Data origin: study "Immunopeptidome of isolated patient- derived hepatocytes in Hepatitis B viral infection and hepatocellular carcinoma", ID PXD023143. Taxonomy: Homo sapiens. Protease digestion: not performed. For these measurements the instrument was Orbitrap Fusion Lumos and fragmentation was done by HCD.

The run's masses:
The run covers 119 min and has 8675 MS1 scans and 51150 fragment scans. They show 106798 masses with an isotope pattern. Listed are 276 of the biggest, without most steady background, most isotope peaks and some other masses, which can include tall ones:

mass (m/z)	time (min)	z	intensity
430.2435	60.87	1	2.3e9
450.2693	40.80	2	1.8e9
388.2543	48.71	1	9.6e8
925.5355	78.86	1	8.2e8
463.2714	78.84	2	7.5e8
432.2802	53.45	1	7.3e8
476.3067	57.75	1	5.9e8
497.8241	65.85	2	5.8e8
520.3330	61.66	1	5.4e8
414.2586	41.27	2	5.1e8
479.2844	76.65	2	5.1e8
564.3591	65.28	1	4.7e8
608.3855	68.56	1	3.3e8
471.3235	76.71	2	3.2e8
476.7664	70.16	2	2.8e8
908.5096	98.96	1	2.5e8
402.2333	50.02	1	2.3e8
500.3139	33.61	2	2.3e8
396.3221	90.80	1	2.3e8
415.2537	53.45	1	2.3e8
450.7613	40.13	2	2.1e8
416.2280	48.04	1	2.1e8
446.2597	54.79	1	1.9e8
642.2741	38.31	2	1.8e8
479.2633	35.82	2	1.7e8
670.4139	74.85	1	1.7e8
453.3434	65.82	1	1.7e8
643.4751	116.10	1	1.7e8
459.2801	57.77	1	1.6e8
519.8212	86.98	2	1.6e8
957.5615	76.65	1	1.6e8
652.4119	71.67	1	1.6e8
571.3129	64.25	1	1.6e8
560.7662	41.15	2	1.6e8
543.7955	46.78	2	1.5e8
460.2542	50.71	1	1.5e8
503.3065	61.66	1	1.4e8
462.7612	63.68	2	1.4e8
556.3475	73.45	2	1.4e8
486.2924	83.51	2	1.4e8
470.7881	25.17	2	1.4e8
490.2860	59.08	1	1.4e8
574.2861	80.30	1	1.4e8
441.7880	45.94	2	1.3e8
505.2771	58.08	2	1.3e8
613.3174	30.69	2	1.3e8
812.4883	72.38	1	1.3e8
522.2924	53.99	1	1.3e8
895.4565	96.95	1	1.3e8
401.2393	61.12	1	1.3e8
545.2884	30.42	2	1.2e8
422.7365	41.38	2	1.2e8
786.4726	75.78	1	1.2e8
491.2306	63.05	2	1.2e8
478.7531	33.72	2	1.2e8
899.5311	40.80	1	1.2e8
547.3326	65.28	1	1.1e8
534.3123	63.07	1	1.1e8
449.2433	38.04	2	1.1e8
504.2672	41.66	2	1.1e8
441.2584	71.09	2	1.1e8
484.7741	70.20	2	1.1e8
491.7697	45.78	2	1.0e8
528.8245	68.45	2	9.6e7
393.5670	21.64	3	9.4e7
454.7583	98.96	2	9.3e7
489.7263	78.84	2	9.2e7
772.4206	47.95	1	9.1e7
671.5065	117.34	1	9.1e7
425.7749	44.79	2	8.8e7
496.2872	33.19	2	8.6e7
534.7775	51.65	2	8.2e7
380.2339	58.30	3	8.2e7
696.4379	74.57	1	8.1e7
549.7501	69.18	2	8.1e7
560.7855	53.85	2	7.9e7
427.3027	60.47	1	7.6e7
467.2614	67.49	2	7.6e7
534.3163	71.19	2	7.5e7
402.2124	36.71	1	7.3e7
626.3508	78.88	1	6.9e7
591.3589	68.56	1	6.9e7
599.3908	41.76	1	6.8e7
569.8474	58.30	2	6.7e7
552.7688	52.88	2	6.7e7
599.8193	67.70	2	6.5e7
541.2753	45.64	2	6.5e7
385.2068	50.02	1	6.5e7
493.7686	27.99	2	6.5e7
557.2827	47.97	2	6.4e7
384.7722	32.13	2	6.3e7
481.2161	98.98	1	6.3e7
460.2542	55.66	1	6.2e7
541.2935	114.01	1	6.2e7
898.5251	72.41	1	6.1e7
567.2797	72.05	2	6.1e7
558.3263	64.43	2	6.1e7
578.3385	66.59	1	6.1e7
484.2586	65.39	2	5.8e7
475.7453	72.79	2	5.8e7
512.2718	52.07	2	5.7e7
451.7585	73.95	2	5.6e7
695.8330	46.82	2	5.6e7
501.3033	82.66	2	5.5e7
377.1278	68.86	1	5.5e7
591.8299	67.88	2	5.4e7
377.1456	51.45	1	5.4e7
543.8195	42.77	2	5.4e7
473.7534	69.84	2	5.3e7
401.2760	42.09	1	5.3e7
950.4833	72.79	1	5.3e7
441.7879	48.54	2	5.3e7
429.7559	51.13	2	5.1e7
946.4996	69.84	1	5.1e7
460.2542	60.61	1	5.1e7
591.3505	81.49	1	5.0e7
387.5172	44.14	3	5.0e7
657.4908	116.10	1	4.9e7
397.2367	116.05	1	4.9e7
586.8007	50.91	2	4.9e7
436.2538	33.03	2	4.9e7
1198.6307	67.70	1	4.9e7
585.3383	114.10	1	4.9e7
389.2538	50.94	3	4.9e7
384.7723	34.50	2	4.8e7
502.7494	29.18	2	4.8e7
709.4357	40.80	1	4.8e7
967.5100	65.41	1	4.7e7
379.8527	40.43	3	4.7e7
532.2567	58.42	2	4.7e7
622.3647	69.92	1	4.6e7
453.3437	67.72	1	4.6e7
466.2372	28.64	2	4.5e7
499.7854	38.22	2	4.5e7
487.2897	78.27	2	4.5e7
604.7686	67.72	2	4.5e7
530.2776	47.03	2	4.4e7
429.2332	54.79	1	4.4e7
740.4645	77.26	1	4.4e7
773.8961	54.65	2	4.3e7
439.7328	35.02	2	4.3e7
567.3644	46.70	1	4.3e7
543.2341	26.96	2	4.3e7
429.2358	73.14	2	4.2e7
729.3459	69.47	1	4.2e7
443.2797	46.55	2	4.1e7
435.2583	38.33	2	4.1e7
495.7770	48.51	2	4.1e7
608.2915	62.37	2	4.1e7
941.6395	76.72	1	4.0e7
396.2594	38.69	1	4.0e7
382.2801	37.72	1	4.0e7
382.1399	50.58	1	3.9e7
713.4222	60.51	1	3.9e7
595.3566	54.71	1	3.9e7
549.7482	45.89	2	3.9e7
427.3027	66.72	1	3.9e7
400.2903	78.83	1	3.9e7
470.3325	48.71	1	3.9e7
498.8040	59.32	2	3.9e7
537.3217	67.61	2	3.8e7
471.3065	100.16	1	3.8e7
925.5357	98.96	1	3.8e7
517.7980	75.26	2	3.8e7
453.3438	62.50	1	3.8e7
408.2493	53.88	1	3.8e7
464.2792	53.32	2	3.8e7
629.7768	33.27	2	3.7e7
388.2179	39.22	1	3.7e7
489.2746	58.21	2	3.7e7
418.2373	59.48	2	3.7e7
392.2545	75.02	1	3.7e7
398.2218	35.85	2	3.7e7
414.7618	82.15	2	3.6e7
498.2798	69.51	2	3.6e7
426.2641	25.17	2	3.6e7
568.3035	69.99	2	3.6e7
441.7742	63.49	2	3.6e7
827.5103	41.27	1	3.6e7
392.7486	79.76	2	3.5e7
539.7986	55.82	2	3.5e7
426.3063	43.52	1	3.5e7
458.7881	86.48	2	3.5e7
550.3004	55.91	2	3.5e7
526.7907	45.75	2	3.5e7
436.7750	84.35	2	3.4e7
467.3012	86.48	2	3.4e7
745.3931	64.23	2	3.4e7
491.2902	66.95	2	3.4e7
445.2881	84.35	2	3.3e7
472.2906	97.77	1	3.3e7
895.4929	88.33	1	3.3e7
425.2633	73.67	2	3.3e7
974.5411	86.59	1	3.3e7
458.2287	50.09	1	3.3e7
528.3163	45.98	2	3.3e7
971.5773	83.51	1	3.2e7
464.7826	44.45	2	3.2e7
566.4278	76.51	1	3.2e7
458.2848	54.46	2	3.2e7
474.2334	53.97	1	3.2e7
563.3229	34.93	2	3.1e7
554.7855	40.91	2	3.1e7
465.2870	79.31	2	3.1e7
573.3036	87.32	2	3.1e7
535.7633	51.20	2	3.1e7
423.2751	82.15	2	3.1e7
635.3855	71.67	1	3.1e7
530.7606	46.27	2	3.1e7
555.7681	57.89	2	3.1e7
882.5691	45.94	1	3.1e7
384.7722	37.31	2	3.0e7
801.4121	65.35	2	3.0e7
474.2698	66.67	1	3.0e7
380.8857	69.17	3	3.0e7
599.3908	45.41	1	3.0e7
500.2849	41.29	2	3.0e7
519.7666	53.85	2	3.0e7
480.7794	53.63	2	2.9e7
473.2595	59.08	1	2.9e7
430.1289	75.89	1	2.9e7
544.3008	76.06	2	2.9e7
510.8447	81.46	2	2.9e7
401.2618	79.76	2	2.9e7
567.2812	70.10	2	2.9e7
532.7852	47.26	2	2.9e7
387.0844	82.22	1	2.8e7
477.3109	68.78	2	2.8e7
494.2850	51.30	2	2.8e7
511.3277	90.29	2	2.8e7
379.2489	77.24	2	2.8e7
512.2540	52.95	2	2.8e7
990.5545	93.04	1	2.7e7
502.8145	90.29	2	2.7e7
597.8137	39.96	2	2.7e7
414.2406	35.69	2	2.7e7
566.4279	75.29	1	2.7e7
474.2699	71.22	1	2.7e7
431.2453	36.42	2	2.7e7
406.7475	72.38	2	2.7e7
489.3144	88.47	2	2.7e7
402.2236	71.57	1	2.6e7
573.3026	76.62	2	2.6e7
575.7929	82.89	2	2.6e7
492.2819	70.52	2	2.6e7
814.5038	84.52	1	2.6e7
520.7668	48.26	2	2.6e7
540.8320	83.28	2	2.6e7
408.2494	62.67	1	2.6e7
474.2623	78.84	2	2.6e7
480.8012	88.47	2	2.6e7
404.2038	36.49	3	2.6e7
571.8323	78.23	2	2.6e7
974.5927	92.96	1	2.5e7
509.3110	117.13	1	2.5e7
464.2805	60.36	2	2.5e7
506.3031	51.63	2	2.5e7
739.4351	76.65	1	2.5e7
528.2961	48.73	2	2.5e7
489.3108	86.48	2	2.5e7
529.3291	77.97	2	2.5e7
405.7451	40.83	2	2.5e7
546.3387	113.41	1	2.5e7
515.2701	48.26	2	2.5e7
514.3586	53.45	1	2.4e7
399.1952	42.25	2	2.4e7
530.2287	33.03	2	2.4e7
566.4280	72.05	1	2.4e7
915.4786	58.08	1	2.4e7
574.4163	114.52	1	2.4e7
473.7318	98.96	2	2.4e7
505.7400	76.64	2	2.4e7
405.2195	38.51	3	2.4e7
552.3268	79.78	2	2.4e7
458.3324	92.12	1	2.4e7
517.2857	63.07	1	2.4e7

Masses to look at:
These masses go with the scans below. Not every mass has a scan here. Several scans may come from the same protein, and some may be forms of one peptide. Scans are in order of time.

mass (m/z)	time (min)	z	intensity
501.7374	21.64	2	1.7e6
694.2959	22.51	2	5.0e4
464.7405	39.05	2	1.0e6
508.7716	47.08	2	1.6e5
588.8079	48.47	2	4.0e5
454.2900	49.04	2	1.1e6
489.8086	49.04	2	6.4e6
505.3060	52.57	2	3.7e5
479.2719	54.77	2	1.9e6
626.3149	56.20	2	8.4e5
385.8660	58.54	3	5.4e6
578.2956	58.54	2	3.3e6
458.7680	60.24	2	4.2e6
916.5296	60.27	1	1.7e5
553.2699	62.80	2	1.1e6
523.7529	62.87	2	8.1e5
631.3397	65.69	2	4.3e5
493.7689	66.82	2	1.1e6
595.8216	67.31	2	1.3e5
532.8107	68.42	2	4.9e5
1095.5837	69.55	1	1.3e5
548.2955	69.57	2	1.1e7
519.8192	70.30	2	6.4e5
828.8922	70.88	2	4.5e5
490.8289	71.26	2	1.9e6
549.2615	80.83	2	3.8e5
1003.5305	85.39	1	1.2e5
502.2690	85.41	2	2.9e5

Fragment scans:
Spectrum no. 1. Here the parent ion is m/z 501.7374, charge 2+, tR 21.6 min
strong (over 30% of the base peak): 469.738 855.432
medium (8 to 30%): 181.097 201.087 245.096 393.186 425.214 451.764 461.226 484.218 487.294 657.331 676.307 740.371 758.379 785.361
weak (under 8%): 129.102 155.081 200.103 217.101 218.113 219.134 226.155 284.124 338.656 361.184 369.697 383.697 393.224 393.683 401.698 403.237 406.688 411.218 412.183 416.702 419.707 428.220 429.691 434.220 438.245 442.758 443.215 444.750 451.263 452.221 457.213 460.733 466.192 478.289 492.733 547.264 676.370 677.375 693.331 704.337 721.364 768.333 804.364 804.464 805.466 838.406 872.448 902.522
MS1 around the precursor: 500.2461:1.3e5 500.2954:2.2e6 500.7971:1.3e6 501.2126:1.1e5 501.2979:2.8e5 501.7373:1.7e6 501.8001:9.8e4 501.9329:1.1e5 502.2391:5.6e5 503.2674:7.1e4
Ion assignments: [(181.10, "b(2)-CH4SO"), (200.10, "y(2)-H2O"), (201.09, "y(2)-NH3"), (217.10, "a(2)"), (218.11, "y(2)"), (245.10, "b(2)"), (284.12, "internal PGE"), (393.19, "b(7)++"), (412.18, "internal PGEQ"), (419.71, "y(8)-NH3++"), (428.22, "y(8)++"), (438.25, "b(4)-CH4SO"), (457.21, "b(8)++"), (469.74, "precursor-CH4SO++"), (492.73, "precursor-H2O++"), (657.33, "y(6)"), (721.36, "b(7)-CH4SO"), (740.37, "y(7)-H2O"), (758.38, "y(7)"), (768.33, "b(7)-NH3"), (785.36, "b(7)"), (838.41, "y(8)-NH3"), (855.43, "y(8)")]
Proposed sequence: M[Oxidation]PTRPGEQA (0.99)
Protein: ADP-ribosylation factor-binding protein GGA1 (GGA1, Q9UJY5)

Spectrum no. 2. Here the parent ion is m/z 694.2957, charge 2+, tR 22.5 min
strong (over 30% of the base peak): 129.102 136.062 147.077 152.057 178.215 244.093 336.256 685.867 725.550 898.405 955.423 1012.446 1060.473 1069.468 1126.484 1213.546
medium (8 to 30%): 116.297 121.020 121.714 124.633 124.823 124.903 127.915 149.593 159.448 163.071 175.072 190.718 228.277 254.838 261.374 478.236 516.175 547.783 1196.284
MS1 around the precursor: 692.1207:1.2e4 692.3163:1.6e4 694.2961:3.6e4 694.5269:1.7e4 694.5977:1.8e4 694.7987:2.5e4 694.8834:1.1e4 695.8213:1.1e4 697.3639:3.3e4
Ion assignments: [(147.08, "a(2)"), (163.07, "y(2)"), (175.07, "b(2)"), (244.09, "b(3)-H2O"), (898.41, "y(10)"), (955.42, "y(11)"), (1012.45, "y(12)"), (1069.47, "y(13)"), (1126.48, "y(14)")]
Proposed sequence: SSSGGGGGGGRFSSSSG (0.90)
Protein: Keratin, type I cytoskeletal 9 (KRT9, P35527) (or a close relative), a common contaminant

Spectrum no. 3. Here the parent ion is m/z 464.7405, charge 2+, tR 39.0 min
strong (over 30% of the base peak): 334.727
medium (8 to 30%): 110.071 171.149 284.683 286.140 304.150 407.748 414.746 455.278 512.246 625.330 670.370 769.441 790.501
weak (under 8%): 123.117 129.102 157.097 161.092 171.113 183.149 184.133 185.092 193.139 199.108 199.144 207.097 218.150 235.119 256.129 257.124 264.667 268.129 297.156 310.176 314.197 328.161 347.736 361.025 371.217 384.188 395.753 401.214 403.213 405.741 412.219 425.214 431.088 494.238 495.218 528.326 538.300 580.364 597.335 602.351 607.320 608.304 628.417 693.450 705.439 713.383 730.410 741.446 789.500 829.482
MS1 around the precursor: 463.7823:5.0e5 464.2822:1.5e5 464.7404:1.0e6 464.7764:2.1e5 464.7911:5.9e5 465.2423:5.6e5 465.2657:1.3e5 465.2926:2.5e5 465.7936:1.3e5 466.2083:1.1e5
Ion assignments: [(157.10, "a(2)"), (185.09, "b(2)"), (207.10, "y(2)"), (256.13, "b(3)"), (286.14, "y(3)-H2O"), (304.15, "y(3)"), (384.19, "b(4)"), (494.24, "b(5)-H2O"), (495.22, "b(5)-NH3"), (512.25, "b(5)"), (597.34, "a(6)"), (607.32, "b(6)-H2O"), (608.30, "b(6)-NH3"), (625.33, "b(6)")]
Proposed sequence: SPAQQLPTS (0.99)
Protein: Transcription factor MafB (MAFB, Q9Y5Q3)

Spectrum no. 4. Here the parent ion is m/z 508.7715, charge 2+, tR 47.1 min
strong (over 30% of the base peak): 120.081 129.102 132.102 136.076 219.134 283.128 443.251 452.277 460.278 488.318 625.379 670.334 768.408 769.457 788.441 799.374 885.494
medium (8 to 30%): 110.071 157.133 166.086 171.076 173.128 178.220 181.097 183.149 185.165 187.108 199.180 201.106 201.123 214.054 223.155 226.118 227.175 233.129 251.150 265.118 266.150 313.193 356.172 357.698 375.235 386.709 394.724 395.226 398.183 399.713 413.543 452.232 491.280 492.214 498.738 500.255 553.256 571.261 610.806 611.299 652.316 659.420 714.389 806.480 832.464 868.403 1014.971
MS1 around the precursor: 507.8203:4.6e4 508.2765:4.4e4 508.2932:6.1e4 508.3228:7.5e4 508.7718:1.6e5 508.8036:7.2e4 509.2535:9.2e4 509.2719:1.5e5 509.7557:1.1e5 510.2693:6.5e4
Ion assignments: [(110.07, "immonium H"), (132.10, "y(1)"), (136.08, "immonium Y"), (201.11, "a(2)"), (201.12, "y(2)-H2O"), (219.13, "y(2)"), (223.16, "internal HI-CO"), (251.15, "internal HI"), (265.12, "b(4)++"), (313.19, "y(5)++"), (375.24, "y(3)"), (394.72, "y(6)++"), (398.18, "internal PYH"), (443.25, "y(7)++"), (488.32, "y(4)"), (500.26, "precursor-NH3++"), (625.38, "y(5)"), (788.44, "y(6)"), (885.49, "y(7)")]
Proposed sequence: MPYHIRSI (0.99)
Protein: Platelet-derived growth factor receptor beta (PDGFRB, P09619)
Likely co-fragmented peptide: FAHTNVESL, 2+, precursor 509.25. Ions: b(3) 356.17, b(5) 571.26, b(6) 670.33, b(7) 799.37

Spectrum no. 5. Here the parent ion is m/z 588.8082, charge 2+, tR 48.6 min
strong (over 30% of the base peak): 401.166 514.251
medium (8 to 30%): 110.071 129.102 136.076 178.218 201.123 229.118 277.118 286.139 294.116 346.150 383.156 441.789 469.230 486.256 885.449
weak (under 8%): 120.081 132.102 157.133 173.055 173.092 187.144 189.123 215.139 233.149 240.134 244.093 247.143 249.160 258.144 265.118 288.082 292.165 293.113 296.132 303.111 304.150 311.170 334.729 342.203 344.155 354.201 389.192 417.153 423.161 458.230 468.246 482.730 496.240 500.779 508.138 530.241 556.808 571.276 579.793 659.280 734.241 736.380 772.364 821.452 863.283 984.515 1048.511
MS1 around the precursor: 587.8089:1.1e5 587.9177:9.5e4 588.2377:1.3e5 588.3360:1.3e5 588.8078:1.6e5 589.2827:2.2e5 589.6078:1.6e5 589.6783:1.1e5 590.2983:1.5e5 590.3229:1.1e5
Ion assignments: [(110.07, "immonium H"), (136.08, "immonium Y"), (292.17, "b(2)"), (303.11, "y(2)"), (417.15, "y(3)"), (530.24, "y(4)"), (556.81, "precursor-CH4SO++"), (659.28, "y(5)"), (772.36, "y(6)"), (821.45, "y(7)-CH4SO"), (885.45, "y(7)"), (984.52, "y(8)-CH4SO"), (1048.51, "y(8)")]
Proposed sequence: KYIIELNHM[Oxidation] (0.90)
Protein: Protein yippee-like 3 (YPEL3, P61236)

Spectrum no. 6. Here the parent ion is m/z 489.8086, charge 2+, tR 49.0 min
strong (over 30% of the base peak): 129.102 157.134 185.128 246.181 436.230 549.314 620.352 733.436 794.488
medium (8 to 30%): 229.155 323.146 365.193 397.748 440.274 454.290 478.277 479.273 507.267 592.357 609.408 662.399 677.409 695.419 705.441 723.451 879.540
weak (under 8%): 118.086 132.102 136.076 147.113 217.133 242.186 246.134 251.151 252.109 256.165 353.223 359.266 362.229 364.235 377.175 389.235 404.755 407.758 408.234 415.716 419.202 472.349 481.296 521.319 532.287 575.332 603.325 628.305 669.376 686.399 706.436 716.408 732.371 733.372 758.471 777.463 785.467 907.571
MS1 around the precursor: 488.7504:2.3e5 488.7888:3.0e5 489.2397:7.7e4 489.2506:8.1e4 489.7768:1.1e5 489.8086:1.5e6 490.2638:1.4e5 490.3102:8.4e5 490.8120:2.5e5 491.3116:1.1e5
Ion assignments: [(118.09, "y(1)"), (157.13, "a(2)"), (185.13, "b(2)"), (229.16, "y(2)-NH3"), (242.19, "internal IK"), (246.18, "y(2)"), (251.15, "internal HL"), (252.11, "internal NH"), (256.17, "b(3)"), (323.15, "internal ANH"), (359.27, "y(3)"), (362.23, "y(6)++"), (364.24, "internal HLI"), (365.19, "internal NHL"), (389.24, "y(7)-NH3++"), (397.75, "y(7)++"), (436.23, "internal LANH"), (454.29, "y(8)++"), (472.35, "y(4)"), (478.28, "internal NHLI"), (479.27, "a(5)"), (481.30, "precursor-NH3++"), (507.27, "b(5)"), (592.36, "a(6)"), (603.33, "b(6)-NH3"), (609.41, "y(5)"), (620.35, "b(6)"), (705.44, "a(7)"), (716.41, "b(7)-NH3"), (723.45, "y(6)"), (733.44, "b(7)"), (777.46, "y(7)-NH3"), (794.49, "y(7)"), (907.57, "y(8)")]
Proposed sequence: ALANHLIKV (0.99)
Protein: EH domain-containing protein 3 (EHD3, Q9NZN3) (or a close relative)

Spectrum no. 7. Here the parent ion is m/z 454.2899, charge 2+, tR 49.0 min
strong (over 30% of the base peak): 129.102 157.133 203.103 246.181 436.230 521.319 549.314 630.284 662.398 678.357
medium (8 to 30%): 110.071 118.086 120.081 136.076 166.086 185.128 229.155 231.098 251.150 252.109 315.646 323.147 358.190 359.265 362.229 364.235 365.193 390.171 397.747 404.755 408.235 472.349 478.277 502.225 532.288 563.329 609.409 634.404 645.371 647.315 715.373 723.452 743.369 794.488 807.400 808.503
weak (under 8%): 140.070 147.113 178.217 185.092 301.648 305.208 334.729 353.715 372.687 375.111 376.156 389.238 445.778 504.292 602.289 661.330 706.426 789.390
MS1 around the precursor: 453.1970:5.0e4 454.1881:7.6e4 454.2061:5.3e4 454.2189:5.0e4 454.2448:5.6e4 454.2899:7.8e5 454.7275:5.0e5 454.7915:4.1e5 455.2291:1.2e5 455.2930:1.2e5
Against scan 6, this peptide measures about 71.04 Da lighter. Shared peaks include that scan's y(2), y(3), y(4), y(5), y(6), y(6)++, y(7) and y(7)++. Moved by the same mass: that scan's b(3) to 185.13 (b(2) here), b(5) to 436.23 (b(4) here), b(6) to 549.31 (b(5) here), b(7) to 662.40 (b(6) here).
Ion assignments: [(110.07, "immonium H"), (118.09, "y(1)"), (157.13, "a(2)"), (185.13, "b(2)"), (229.16, "y(2)-NH3"), (246.18, "y(2)"), (305.21, "y(5)++"), (323.15, "internal ANH"), (353.72, "y(6)-NH3++"), (359.27, "y(3)"), (362.23, "y(6)++"), (364.24, "internal HLI"), (365.19, "internal NHL"), (389.24, "y(7)-NH3++"), (397.75, "y(7)++"), (408.24, "a(4)"), (436.23, "b(4)"), (445.78, "precursor-NH3++"), (472.35, "y(4)"), (478.28, "internal NHLI"), (521.32, "a(5)"), (532.29, "b(5)-NH3"), (549.31, "b(5)"), (609.41, "y(5)"), (634.40, "a(6)"), (645.37, "b(6)-NH3"), (662.40, "b(6)"), (706.43, "y(6)-NH3"), (723.45, "y(6)"), (794.49, "y(7)")]
Proposed sequence: LANHLIKV (0.99)
Protein: EH domain-containing protein 3 (EHD3, Q9NZN3) (or a close relative)

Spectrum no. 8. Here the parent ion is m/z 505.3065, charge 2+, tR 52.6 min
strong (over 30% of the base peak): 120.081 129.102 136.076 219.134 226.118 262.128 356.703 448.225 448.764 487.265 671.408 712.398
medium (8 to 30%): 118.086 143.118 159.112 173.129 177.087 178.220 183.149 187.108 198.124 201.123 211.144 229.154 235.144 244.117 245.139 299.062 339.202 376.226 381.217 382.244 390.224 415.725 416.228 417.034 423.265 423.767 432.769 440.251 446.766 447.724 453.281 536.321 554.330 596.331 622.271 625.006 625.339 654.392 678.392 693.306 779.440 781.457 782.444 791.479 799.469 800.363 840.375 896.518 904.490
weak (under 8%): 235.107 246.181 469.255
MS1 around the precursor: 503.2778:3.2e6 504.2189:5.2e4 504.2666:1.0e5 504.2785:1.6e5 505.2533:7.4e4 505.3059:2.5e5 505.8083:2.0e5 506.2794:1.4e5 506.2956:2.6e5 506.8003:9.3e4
Ion assignments: [(118.09, "y(1)"), (183.15, "a(2)"), (201.12, "y(2)-H2O"), (211.14, "b(2)"), (219.13, "y(2)"), (339.20, "b(3)"), (440.25, "y(8)-NH3++"), (446.77, "b(8)++"), (448.76, "y(8)++"), (453.28, "internal PKNL"), (554.33, "internal PKNLT"), (671.41, "y(6)"), (678.39, "b(6)"), (781.46, "y(7)-H2O"), (782.44, "y(7)-NH3"), (791.48, "b(7)"), (799.47, "y(7)"), (896.52, "y(8)")]
Proposed sequence: LPQPKNLTV (0.99)
Protein: Proline-rich protein PRCC (PRCC, Q92733)

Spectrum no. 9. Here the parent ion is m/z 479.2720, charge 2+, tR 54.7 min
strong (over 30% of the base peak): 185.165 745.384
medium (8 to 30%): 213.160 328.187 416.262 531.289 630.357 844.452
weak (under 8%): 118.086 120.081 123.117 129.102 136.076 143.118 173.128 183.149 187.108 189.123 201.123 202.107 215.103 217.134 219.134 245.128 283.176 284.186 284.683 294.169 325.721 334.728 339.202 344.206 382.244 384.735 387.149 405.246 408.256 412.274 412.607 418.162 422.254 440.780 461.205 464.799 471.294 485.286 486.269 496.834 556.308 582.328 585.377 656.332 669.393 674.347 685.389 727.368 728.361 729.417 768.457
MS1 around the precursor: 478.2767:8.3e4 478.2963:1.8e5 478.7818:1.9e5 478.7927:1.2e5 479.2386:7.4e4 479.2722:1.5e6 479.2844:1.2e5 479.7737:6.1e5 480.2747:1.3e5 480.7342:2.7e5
Ion assignments: [(185.17, "a(2)"), (187.11, "internal VD-CO"), (213.16, "b(2)"), (215.10, "internal VD"), (328.19, "b(3)"), (630.36, "y(5)"), (727.37, "y(6)-H2O"), (728.36, "y(6)-NH3"), (745.38, "y(6)"), (844.45, "y(7)")]
Proposed sequence: LVDLDRNL (0.80) or LVDARDVGL (0.05)
The evidence is split between these peptides.

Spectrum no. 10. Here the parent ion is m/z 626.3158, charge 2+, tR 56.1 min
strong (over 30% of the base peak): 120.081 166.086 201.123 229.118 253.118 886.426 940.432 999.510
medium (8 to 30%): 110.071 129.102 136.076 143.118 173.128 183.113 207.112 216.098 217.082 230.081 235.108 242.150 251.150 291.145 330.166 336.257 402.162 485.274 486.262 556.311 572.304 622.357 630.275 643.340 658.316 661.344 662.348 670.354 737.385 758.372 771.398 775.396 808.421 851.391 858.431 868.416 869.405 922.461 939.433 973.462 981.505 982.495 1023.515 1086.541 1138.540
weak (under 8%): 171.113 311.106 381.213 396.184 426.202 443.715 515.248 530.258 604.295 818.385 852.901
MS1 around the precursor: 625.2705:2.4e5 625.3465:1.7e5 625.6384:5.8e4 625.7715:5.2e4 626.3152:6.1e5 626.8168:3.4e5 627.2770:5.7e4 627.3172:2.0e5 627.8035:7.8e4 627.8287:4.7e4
Ion assignments: [(120.08, "immonium F"), (166.09, "y(1)"), (201.12, "a(2)"), (216.10, "internal TN"), (217.08, "internal DT"), (229.12, "b(2)"), (235.11, "y(2)-H2O"), (242.15, "internal QL"), (253.12, "y(2)"), (330.17, "b(3)"), (402.16, "internal DTNA"), (426.20, "b(4)-H2O"), (443.72, "b(8)++"), (485.27, "internal DKQL"), (515.25, "b(5)"), (622.36, "y(5)"), (630.28, "b(6)"), (737.39, "y(6)"), (758.37, "b(7)"), (808.42, "y(7)"), (858.43, "a(8)"), (868.42, "b(8)-H2O"), (869.41, "b(8)-NH3"), (886.43, "b(8)"), (922.46, "y(8)"), (981.51, "b(9)-H2O"), (982.50, "b(9)-NH3"), (999.51, "b(9)"), (1023.52, "y(9)"), (1086.54, "b(10)"), (1138.54, "y(10)")]
Proposed sequence: LDTNADKQLSF (0.99)
Protein: Protein S100-A9 (S100A9, P06702)

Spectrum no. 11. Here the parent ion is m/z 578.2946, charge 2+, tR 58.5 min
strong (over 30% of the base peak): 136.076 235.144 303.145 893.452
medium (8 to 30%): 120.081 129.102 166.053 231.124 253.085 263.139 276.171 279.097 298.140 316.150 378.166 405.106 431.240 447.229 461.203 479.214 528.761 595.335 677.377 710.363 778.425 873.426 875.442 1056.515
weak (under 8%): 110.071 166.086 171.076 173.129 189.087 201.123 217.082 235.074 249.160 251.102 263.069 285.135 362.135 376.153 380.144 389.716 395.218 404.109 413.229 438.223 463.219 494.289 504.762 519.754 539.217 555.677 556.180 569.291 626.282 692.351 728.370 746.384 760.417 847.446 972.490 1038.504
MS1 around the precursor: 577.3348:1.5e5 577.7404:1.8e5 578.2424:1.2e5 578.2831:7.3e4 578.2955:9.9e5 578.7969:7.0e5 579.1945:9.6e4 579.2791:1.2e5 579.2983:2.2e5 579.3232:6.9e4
Ion assignments: [(110.07, "immonium H"), (120.08, "immonium F"), (136.08, "immonium Y"), (166.09, "y(1)"), (173.13, "internal TV-CO"), (189.09, "internal DT-CO"), (201.12, "internal TV"), (217.08, "internal DT"), (235.14, "a(2)"), (251.10, "internal YD-CO"), (263.14, "b(2)"), (276.17, "internal FK"), (279.10, "internal YD"), (285.14, "y(2)-H2O"), (298.14, "internal DTV-H2O"), (303.15, "y(2)"), (316.15, "internal DTV"), (362.14, "internal YDT-H2O"), (378.17, "b(3)"), (380.14, "internal YDT"), (389.72, "y(6)++"), (413.23, "y(3)-H2O"), (431.24, "y(3)"), (438.22, "y(7)-H2O++"), (447.23, "y(7)++"), (461.20, "b(4)-H2O"), (463.22, "internal DTVF"), (479.21, "b(4)"), (519.75, "y(8)-H2O++"), (528.76, "y(8)++"), (569.29, "precursor-H2O++"), (677.38, "y(5)"), (760.42, "y(6)-H2O"), (778.43, "y(6)"), (875.44, "y(7)-H2O"), (893.45, "y(7)"), (972.49, "b(8)-H2O"), (1038.50, "y(8)-H2O"), (1056.52, "y(8)")]
Proposed sequence: VYDTVFKHF (0.99)
Protein: Nuclear body protein SP140-like protein (SP140L, Q9H930)

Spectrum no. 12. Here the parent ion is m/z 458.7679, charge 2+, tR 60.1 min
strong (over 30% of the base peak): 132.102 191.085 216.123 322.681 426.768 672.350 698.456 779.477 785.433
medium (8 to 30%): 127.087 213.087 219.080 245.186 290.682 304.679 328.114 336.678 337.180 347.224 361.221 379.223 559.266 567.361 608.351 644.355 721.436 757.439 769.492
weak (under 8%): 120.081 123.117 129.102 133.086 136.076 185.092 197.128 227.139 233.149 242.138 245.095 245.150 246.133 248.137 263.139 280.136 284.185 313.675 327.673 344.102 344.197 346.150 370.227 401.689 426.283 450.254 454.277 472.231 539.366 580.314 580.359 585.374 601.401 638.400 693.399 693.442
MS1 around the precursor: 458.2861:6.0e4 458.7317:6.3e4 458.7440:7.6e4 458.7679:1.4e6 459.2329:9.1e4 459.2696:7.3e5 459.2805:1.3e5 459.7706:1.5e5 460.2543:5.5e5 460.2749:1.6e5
Ion assignments: [(132.10, "y(1)"), (191.09, "a(2)"), (219.08, "b(2)"), (245.19, "y(2)"), (280.14, "b(5)++"), (327.67, "b(6)-H2O++"), (336.68, "b(6)++"), (426.77, "precursor-CH4SO++"), (450.25, "precursor-NH3++"), (454.28, "internal PRSL"), (472.23, "b(4)"), (559.27, "b(5)"), (567.36, "internal PRSLL"), (601.40, "y(5)"), (608.35, "b(6)-CH4SO"), (644.36, "a(6)"), (672.35, "b(6)"), (698.46, "y(6)"), (721.44, "b(7)-CH4SO"), (757.44, "a(7)"), (769.49, "y(7)"), (785.43, "b(7)")]
Proposed sequence: M[Oxidation]APRSLLL (0.95)
Protein: HLA class I histocompatibility antigen, alpha chain F (HLA-F, P30511)

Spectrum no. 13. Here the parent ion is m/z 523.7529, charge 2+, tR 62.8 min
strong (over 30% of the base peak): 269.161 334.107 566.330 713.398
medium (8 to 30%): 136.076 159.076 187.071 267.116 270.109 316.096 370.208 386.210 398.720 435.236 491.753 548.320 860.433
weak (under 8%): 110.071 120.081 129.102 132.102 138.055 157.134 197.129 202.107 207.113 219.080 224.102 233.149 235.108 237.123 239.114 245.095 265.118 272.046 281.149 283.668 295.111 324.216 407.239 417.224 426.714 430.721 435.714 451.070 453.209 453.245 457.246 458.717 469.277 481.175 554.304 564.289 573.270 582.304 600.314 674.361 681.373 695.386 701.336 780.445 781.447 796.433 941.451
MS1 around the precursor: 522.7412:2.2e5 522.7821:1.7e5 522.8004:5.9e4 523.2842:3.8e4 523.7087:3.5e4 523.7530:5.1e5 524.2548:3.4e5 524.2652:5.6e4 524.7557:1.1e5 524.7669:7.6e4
Ion assignments: [(110.07, "immonium H"), (120.08, "immonium F"), (132.10, "y(1)"), (159.08, "a(2)"), (187.07, "b(2)"), (197.13, "internal PV"), (219.08, "internal AM[Oxidation]"), (239.11, "internal TH"), (267.12, "internal M[Oxidation]F-CO"), (269.16, "y(2)"), (270.11, "b(3)-CH4SO"), (283.67, "y(5)++"), (295.11, "internal M[Oxidation]F"), (316.10, "b(3)-H2O"), (334.11, "b(3)"), (370.21, "y(3)"), (398.72, "y(7)-CH4SO++"), (430.72, "y(7)++"), (435.24, "internal PVTH"), (469.28, "y(4)"), (481.18, "b(4)"), (491.75, "precursor-CH4SO++"), (548.32, "y(5)-H2O"), (566.33, "y(5)"), (695.39, "y(6)-H2O"), (713.40, "y(6)"), (796.43, "y(7)-CH4SO"), (860.43, "y(7)")]
Proposed sequence: DAM[Oxidation]FPVTHI (0.99)
Protein: cAMP-dependent protein kinase type I-beta regulatory subunit (PRKAR1B, P31321)

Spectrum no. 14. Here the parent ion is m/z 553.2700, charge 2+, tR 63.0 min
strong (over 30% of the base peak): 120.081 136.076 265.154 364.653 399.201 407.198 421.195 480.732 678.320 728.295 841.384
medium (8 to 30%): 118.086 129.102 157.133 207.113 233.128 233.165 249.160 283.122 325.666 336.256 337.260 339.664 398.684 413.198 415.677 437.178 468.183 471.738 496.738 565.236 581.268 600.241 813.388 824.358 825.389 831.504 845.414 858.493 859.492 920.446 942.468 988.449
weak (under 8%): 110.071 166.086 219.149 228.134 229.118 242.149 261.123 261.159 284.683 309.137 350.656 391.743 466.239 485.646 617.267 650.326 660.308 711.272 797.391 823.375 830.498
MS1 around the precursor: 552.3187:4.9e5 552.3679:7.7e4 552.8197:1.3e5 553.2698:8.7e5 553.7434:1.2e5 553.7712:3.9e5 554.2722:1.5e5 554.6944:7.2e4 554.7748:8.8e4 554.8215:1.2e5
Ion assignments: [(110.07, "immonium H"), (118.09, "y(1)"), (120.08, "immonium F"), (136.08, "immonium Y"), (233.13, "a(2)"), (233.17, "internal LF-CO"), (242.15, "internal QL"), (261.12, "b(2)"), (261.16, "internal LF"), (265.15, "y(2)"), (364.65, "b(6)++"), (421.20, "b(7)++"), (437.18, "internal PDSH"), (466.24, "internal SHQL"), (468.18, "internal DSHQ"), (471.74, "y(8)++"), (565.24, "internal PDSHQ"), (600.24, "b(5)"), (678.32, "internal PDSHQL"), (711.27, "b(6)-NH3"), (728.30, "b(6)"), (813.39, "a(7)"), (823.38, "b(7)-H2O"), (824.36, "b(7)-NH3"), (841.38, "b(7)"), (845.41, "y(7)"), (942.47, "y(8)"), (988.45, "b(8)")]
Proposed sequence: YPDSHQLFV (0.99)
Protein: Ras GTPase-activating protein-binding protein 2 (G3BP2, Q9UN86)

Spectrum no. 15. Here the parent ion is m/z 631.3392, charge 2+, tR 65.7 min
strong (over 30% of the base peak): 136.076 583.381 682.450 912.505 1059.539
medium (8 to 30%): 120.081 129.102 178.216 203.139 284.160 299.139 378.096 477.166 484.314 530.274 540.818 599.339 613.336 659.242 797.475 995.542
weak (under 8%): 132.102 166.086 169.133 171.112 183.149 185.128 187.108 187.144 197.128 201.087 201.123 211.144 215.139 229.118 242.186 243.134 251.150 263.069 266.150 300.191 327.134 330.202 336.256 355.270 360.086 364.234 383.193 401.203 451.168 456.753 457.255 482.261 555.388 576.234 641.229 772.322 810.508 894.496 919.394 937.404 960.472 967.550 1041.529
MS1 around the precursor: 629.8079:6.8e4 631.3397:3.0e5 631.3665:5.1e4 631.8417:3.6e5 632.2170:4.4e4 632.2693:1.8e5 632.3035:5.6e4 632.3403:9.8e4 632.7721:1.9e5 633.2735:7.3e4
Ion assignments: [(185.13, "y(2)-H2O"), (201.12, "internal EV-CO"), (203.14, "y(2)"), (215.14, "internal LE-CO"), (229.12, "internal EV"), (242.19, "b(2)"), (243.13, "internal LE"), (263.07, "internal DM[Oxidation]"), (355.27, "b(3)"), (378.10, "internal DDM[Oxidation]"), (401.20, "y(4)-CH4SO"), (456.75, "b(8)++"), (477.17, "internal VDDM[Oxidation]"), (484.31, "b(4)"), (530.27, "b(9)++"), (555.39, "a(5)"), (583.38, "b(5)"), (599.34, "precursor-CH4SO++"), (682.45, "b(6)"), (797.48, "b(7)"), (894.50, "b(8)-H2O"), (912.51, "b(8)"), (995.54, "b(9)-CH4SO"), (1041.53, "b(9)-H2O"), (1059.54, "b(9)")]
Proposed sequence: KLLEVVDDM[Oxidation]LA (0.99)
Protein: EH domain-containing protein 3 (EHD3, Q9NZN3)

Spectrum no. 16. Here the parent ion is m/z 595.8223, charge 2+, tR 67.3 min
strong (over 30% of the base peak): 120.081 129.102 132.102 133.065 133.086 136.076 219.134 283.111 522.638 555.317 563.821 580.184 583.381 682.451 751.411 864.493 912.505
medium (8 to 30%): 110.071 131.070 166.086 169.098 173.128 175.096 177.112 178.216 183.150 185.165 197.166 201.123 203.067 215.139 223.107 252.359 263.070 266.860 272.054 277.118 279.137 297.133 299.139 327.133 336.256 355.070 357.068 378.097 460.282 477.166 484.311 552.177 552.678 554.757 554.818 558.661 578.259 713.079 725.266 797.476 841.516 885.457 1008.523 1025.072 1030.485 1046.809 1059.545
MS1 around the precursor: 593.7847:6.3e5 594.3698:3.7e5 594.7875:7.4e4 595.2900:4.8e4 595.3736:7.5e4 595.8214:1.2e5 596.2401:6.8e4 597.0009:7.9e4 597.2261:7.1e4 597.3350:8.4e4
Relative to scan 15, this peptide measures about 71.03 Da lighter. Recurring here: that scan's b(4), b(5), b(6), b(7), b(8) and b(9). Shifted by that mass: that scan's y(2) to 132.10 (y(1) here).
Ion assignments: [(132.10, "y(1)"), (215.14, "y(2)-CH4SO"), (279.14, "y(2)"), (484.31, "b(4)"), (563.82, "precursor-CH4SO++"), (583.38, "b(5)"), (682.45, "b(6)"), (797.48, "b(7)"), (885.46, "y(8)-CH4SO"), (912.51, "b(8)"), (1059.55, "b(9)")]
Proposed sequence: KLLEVVDDM[Oxidation]L (0.99)
Protein: EH domain-containing protein 3 (EHD3, Q9NZN3)

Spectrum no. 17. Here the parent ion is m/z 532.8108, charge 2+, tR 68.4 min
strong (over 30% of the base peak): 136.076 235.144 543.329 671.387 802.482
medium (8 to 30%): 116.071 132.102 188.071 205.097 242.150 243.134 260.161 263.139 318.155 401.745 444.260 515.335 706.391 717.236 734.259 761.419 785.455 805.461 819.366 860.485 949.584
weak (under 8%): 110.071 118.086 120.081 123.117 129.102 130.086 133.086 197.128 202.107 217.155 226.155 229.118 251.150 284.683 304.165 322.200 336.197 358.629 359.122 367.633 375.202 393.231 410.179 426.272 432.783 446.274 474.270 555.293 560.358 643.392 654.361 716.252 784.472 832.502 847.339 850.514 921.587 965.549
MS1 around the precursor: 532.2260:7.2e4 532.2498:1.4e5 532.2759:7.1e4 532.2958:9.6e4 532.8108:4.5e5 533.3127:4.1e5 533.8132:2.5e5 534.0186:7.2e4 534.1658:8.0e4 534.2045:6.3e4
Ion assignments: [(120.08, "immonium F"), (132.10, "y(1)"), (136.08, "immonium Y"), (226.16, "internal PK"), (235.14, "a(2)"), (242.15, "y(2)-H2O"), (243.13, "y(2)-NH3"), (260.16, "y(2)"), (263.14, "b(2)"), (375.20, "internal FVQ"), (393.23, "y(7)-NH3++"), (401.75, "y(7)++"), (444.26, "internal PKAF"), (446.27, "internal KAFV"), (543.33, "internal PKAFV"), (671.39, "internal PKAFVQ"), (706.39, "b(6)"), (785.46, "y(7)-NH3"), (802.48, "y(7)"), (805.46, "b(7)"), (965.55, "y(8)")]
Proposed sequence: VYPKAFVQL (0.99)
Protein: Leucine-rich repeat-containing protein 70 (LRRC70, Q7Z2Q7)

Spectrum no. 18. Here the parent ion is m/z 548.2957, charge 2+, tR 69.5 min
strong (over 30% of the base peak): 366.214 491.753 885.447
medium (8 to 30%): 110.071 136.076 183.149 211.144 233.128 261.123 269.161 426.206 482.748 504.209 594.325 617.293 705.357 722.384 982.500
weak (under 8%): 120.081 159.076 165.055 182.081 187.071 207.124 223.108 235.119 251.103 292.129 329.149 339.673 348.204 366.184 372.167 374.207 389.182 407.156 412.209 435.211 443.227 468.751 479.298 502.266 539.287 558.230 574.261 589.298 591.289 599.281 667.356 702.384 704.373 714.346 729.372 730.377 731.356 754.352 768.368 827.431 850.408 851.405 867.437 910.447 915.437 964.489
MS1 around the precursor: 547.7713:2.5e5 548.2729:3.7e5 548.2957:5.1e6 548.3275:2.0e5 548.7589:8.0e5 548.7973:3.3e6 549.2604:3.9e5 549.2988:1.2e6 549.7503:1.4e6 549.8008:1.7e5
Ion assignments: [(110.07, "immonium H"), (136.08, "immonium Y"), (183.15, "a(2)"), (207.12, "internal PH-CO"), (211.14, "b(2)"), (233.13, "internal PY-CO"), (235.12, "internal PH"), (261.12, "internal PY"), (269.16, "y(2)"), (292.13, "internal YQ"), (348.20, "y(3)-H2O"), (366.21, "y(3)"), (374.21, "b(3)"), (389.18, "internal PYQ"), (407.16, "internal YQD"), (443.23, "y(7)++"), (479.30, "y(4)"), (482.75, "b(8)++"), (491.75, "y(8)++"), (502.27, "b(4)"), (504.21, "internal PYQD"), (539.29, "precursor-H2O++"), (589.30, "a(5)"), (594.33, "y(5)"), (599.28, "b(5)-H2O"), (617.29, "b(5)"), (702.38, "a(6)"), (704.37, "y(6)-H2O"), (705.36, "y(6)-NH3"), (714.35, "internal PYQDLP"), (722.38, "y(6)"), (730.38, "b(6)"), (827.43, "b(7)"), (867.44, "y(7)-H2O"), (885.45, "y(7)"), (964.49, "b(8)"), (982.50, "y(8)")]
Proposed sequence: IPYQDLPHL (0.99)
Protein: Monoglyceride lipase (MGLL, Q99685)

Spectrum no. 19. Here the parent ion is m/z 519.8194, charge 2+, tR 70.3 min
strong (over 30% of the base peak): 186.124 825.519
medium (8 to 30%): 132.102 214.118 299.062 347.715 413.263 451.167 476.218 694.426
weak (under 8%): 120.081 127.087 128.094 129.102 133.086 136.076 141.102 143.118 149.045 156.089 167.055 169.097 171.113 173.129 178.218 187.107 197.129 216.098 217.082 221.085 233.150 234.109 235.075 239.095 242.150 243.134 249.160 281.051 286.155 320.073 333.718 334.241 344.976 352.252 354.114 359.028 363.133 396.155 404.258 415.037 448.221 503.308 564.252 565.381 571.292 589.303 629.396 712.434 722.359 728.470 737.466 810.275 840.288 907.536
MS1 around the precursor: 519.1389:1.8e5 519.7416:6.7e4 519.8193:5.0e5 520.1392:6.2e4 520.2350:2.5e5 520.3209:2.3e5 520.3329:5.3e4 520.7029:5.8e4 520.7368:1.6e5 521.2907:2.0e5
Ion assignments: [(132.10, "y(1)"), (186.12, "a(2)"), (197.13, "internal VP"), (214.12, "b(2)"), (243.13, "y(2)-H2O"), (404.26, "y(7)-H2O++"), (413.26, "y(7)++"), (565.38, "internal PVRVL"), (629.40, "y(5)"), (694.43, "internal PVRVLE"), (728.47, "y(6)"), (825.52, "y(7)"), (907.54, "b(8)")]
Proposed sequence: NVPVRVLEL (0.98)
Protein: Platelet-derived growth factor receptor beta (PDGFRB, P09619)

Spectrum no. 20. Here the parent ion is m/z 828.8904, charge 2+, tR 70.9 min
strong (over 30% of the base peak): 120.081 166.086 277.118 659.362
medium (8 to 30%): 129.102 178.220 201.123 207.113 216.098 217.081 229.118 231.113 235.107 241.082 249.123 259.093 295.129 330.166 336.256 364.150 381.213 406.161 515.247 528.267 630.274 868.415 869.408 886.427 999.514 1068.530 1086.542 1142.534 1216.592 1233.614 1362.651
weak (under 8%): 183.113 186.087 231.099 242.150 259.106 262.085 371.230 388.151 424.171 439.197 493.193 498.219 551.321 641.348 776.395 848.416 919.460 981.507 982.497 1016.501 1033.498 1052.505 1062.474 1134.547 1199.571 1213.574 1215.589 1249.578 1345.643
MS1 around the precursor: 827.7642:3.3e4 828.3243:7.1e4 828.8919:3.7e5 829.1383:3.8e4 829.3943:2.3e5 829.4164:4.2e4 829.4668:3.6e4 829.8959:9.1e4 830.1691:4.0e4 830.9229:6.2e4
Compared with scan 10, this peptide measures about 405.15 Da heavier. Shared peaks include that scan's b(2), b(3), b(5), b(6), b(8), b(9), b(10) and y(1). Moved by the same mass: scan 10's y(6) to 1142.53 (y(9) here), y(7) to 1213.57 (y(10) here).
Ion assignments: [(120.08, "immonium F"), (166.09, "y(1)"), (186.09, "internal NA"), (201.12, "a(2)"), (207.11, "internal SF-CO"), (216.10, "internal TN"), (217.08, "internal DT"), (229.12, "b(2)"), (231.10, "internal EE-CO"), (235.11, "internal SF"), (241.08, "internal EE-H2O"), (242.15, "internal QL"), (259.09, "internal EE"), (277.12, "y(2)-H2O"), (295.13, "y(2)"), (330.17, "b(3)"), (364.15, "internal SFE"), (406.16, "y(3)-H2O"), (424.17, "y(3)"), (493.19, "internal SFEE"), (498.22, "b(5)-NH3"), (515.25, "b(5)"), (630.27, "b(6)"), (868.42, "b(8)-H2O"), (869.41, "b(8)-NH3"), (886.43, "b(8)"), (981.51, "b(9)-H2O"), (999.51, "b(9)"), (1068.53, "b(10)-H2O"), (1086.54, "b(10)"), (1142.53, "y(9)"), (1213.57, "y(10)"), (1215.59, "b(11)-H2O"), (1216.59, "b(11)-NH3"), (1233.61, "b(11)"), (1362.65, "b(12)")]
Proposed sequence: LDTNADKQLSFEEF (0.99)
Protein: Protein S100-A9 (S100A9, P06702)

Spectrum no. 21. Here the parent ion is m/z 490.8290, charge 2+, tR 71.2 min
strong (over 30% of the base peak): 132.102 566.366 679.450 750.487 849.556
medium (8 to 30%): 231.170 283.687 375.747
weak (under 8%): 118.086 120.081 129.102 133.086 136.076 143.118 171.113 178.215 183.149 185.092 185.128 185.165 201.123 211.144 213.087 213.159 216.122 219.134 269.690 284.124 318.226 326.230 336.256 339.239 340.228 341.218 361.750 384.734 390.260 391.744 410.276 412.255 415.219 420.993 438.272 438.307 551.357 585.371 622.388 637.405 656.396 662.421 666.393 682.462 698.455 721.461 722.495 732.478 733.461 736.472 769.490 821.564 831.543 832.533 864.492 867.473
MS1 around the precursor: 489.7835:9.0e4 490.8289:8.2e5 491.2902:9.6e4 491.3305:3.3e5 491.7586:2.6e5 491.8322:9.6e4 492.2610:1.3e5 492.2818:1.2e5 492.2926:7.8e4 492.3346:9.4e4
Ion assignments: [(132.10, "y(1)"), (143.12, "internal AV-CO"), (171.11, "internal AV"), (185.13, "internal IA"), (211.14, "b(4)-NH3++"), (213.16, "y(2)-H2O"), (231.17, "y(2)"), (283.69, "b(5)++"), (339.24, "b(3)"), (340.23, "b(6)++"), (341.22, "internal IVQ"), (375.75, "b(7)++"), (412.26, "internal VQIA"), (438.27, "internal PIVQ"), (438.31, "b(4)"), (551.36, "internal PIVQI"), (566.37, "b(5)"), (622.39, "internal PIVQIA"), (662.42, "b(6)-NH3"), (679.45, "b(6)"), (722.50, "a(7)"), (732.48, "b(7)-H2O"), (733.46, "b(7)-NH3"), (750.49, "b(7)"), (821.56, "a(8)"), (831.54, "b(8)-H2O"), (832.53, "b(8)-NH3"), (849.56, "b(8)")]
Proposed sequence: KPIVQIAVI (0.99)
Protein: Nuclear pore complex protein Nup155 (NUP155, O75694)
Likely co-fragmented peptide: DPALRLPTV, 2+, precursor 491.29. Ions: y(1) 118.09, b(2) 213.09, y(2) 219.13, b(3) 284.12, y(5) 585.37, b(6) 666.39, y(6) 698.46, y(7) 769.49, b(8) 864.49

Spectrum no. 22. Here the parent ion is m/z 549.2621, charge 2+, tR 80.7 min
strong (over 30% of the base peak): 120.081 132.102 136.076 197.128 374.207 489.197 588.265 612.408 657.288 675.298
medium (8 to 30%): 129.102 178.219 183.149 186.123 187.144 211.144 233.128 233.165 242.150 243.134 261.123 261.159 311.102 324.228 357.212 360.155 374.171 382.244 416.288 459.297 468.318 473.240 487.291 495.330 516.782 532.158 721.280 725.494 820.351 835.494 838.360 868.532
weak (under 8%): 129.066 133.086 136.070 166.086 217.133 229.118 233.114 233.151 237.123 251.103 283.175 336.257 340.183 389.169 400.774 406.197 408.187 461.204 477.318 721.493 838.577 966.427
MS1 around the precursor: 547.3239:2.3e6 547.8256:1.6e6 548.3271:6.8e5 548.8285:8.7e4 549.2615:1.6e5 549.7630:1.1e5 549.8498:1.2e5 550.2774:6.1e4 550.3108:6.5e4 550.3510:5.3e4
Ion assignments: [(120.08, "immonium F"), (132.10, "y(1)"), (136.08, "immonium Y"), (242.15, "y(2)-H2O"), (243.13, "y(2)-NH3"), (360.16, "b(3)"), (374.17, "internal PFE"), (406.20, "y(3)-NH3"), (461.20, "a(4)"), (473.24, "internal PFEV"), (489.20, "b(4)"), (588.27, "b(5)"), (657.29, "b(6)-H2O"), (675.30, "b(6)"), (820.35, "b(7)-H2O"), (838.36, "b(7)"), (966.43, "b(8)")]
Proposed sequence: DPFEVSYQI (0.99)
Protein: Protein Tob1 (TOB1, P50616) (or a close relative)
Likely co-fragmented peptide: YPLIPVGKLV, 2+, precursor 549.85. Ions: b(2) 261.12, b(3) 374.21, y(4) 416.29, b(4) 487.29, y(6) 612.41, y(7) 725.49, y(8) 838.58, b(8) 868.53

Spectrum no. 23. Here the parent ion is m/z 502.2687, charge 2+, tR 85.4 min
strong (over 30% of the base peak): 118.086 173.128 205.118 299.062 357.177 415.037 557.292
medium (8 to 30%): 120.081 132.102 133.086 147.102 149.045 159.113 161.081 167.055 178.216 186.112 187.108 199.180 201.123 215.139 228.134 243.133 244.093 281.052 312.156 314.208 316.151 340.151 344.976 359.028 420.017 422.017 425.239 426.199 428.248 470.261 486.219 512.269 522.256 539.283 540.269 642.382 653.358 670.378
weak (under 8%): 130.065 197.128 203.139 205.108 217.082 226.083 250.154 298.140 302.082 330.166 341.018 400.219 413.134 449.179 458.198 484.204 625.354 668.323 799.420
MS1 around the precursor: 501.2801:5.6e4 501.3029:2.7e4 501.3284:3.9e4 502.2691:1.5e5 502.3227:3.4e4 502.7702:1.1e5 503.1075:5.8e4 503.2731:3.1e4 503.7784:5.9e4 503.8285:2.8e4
Ion assignments: [(118.09, "y(1)"), (173.13, "a(2)"), (187.11, "y(2)-H2O"), (201.12, "b(2)"), (205.12, "y(2)"), (312.16, "internal IES-H2O"), (314.21, "b(3)"), (316.15, "y(3)-H2O"), (330.17, "internal IES"), (357.18, "internal LNE"), (428.25, "b(4)"), (470.26, "internal LLNE"), (486.22, "internal NEIE"), (539.28, "b(5)-H2O"), (540.27, "b(5)-NH3"), (557.29, "b(5)"), (642.38, "a(6)"), (670.38, "b(6)"), (799.42, "b(7)")]
Proposed sequence: SLLNEIESV (0.90) or LNELTVESV (0.05)
The evidence is split between these peptides.
Protein: Paired amphipathic helix protein Sin3b (SIN3B, O75182)

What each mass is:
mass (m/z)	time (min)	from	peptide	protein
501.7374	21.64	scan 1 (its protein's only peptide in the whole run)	M[Oxidation]PTRPGEQA	GGA1 (rests on one peptide)
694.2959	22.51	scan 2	SSSGGGGGGGRFSSSSG	KRT9 (or a close relative), a contaminant
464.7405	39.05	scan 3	SPAQQLPTS	MAFB
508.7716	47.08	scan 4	MPYHIRSI	PDGFRB
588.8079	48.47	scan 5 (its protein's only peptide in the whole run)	KYIIELNHM[Oxidation]	YPEL3 (rests on one peptide)
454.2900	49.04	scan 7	LANHLIKV	EHD3 (or a close relative)
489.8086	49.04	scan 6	ALANHLIKV	EHD3 (or a close relative)
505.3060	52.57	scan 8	LPQPKNLTV	PRCC
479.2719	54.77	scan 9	LVDLDRNL (uncertain)	-
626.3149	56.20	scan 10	LDTNADKQLSF	S100A9
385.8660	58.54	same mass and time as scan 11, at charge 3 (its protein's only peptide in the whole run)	VYDTVFKHF	SP140L (rests on one peptide)
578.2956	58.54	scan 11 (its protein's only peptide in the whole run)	VYDTVFKHF	SP140L (rests on one peptide)
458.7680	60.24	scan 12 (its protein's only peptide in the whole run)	M[Oxidation]APRSLLL	HLA-F (rests on one peptide)
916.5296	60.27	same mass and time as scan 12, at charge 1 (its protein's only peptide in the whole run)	M[Oxidation]APRSLLL	HLA-F (rests on one peptide)
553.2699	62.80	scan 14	YPDSHQLFV	G3BP2
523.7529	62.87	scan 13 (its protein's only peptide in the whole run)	DAM[Oxidation]FPVTHI	PRKAR1B (rests on one peptide)
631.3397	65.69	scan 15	KLLEVVDDM[Oxidation]LA	EHD3
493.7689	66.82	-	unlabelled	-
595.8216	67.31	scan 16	KLLEVVDDM[Oxidation]L	EHD3
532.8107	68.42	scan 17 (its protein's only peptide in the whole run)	VYPKAFVQL	LRRC70 (rests on one peptide)
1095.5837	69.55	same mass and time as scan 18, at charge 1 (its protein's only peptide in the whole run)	IPYQDLPHL	MGLL (rests on one peptide)
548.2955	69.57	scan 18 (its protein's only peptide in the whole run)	IPYQDLPHL	MGLL (rests on one peptide)
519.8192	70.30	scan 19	NVPVRVLEL	PDGFRB
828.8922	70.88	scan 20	LDTNADKQLSFEEF	S100A9
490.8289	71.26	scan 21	KPIVQIAVI	NUP155
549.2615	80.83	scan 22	DPFEVSYQI	TOB1 (or a close relative)
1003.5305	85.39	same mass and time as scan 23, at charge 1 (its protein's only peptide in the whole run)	SLLNEIESV	SIN3B (rests on one peptide)
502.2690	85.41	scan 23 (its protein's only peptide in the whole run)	SLLNEIESV	SIN3B (rests on one peptide)

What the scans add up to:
- Scans 4 and 19: 2 peptides of Platelet-derived growth factor receptor beta (PDGFRB, P09619). These scans cover residues 268-275 and 414-422 of its 1106 residues.
- Scans 6, 7, 15 and 16: 4 peptides of EH domain-containing protein 3 (EHD3, Q9NZN3). These scans cover residues 377-387 and 502-510 of its 535 residues. 2 of the peptides could also come from a close relative.
- Scans 10 and 20: 2 peptides of Protein S100-A9 (S100A9, P06702). These scans cover residues 66-79 of its 114 residues.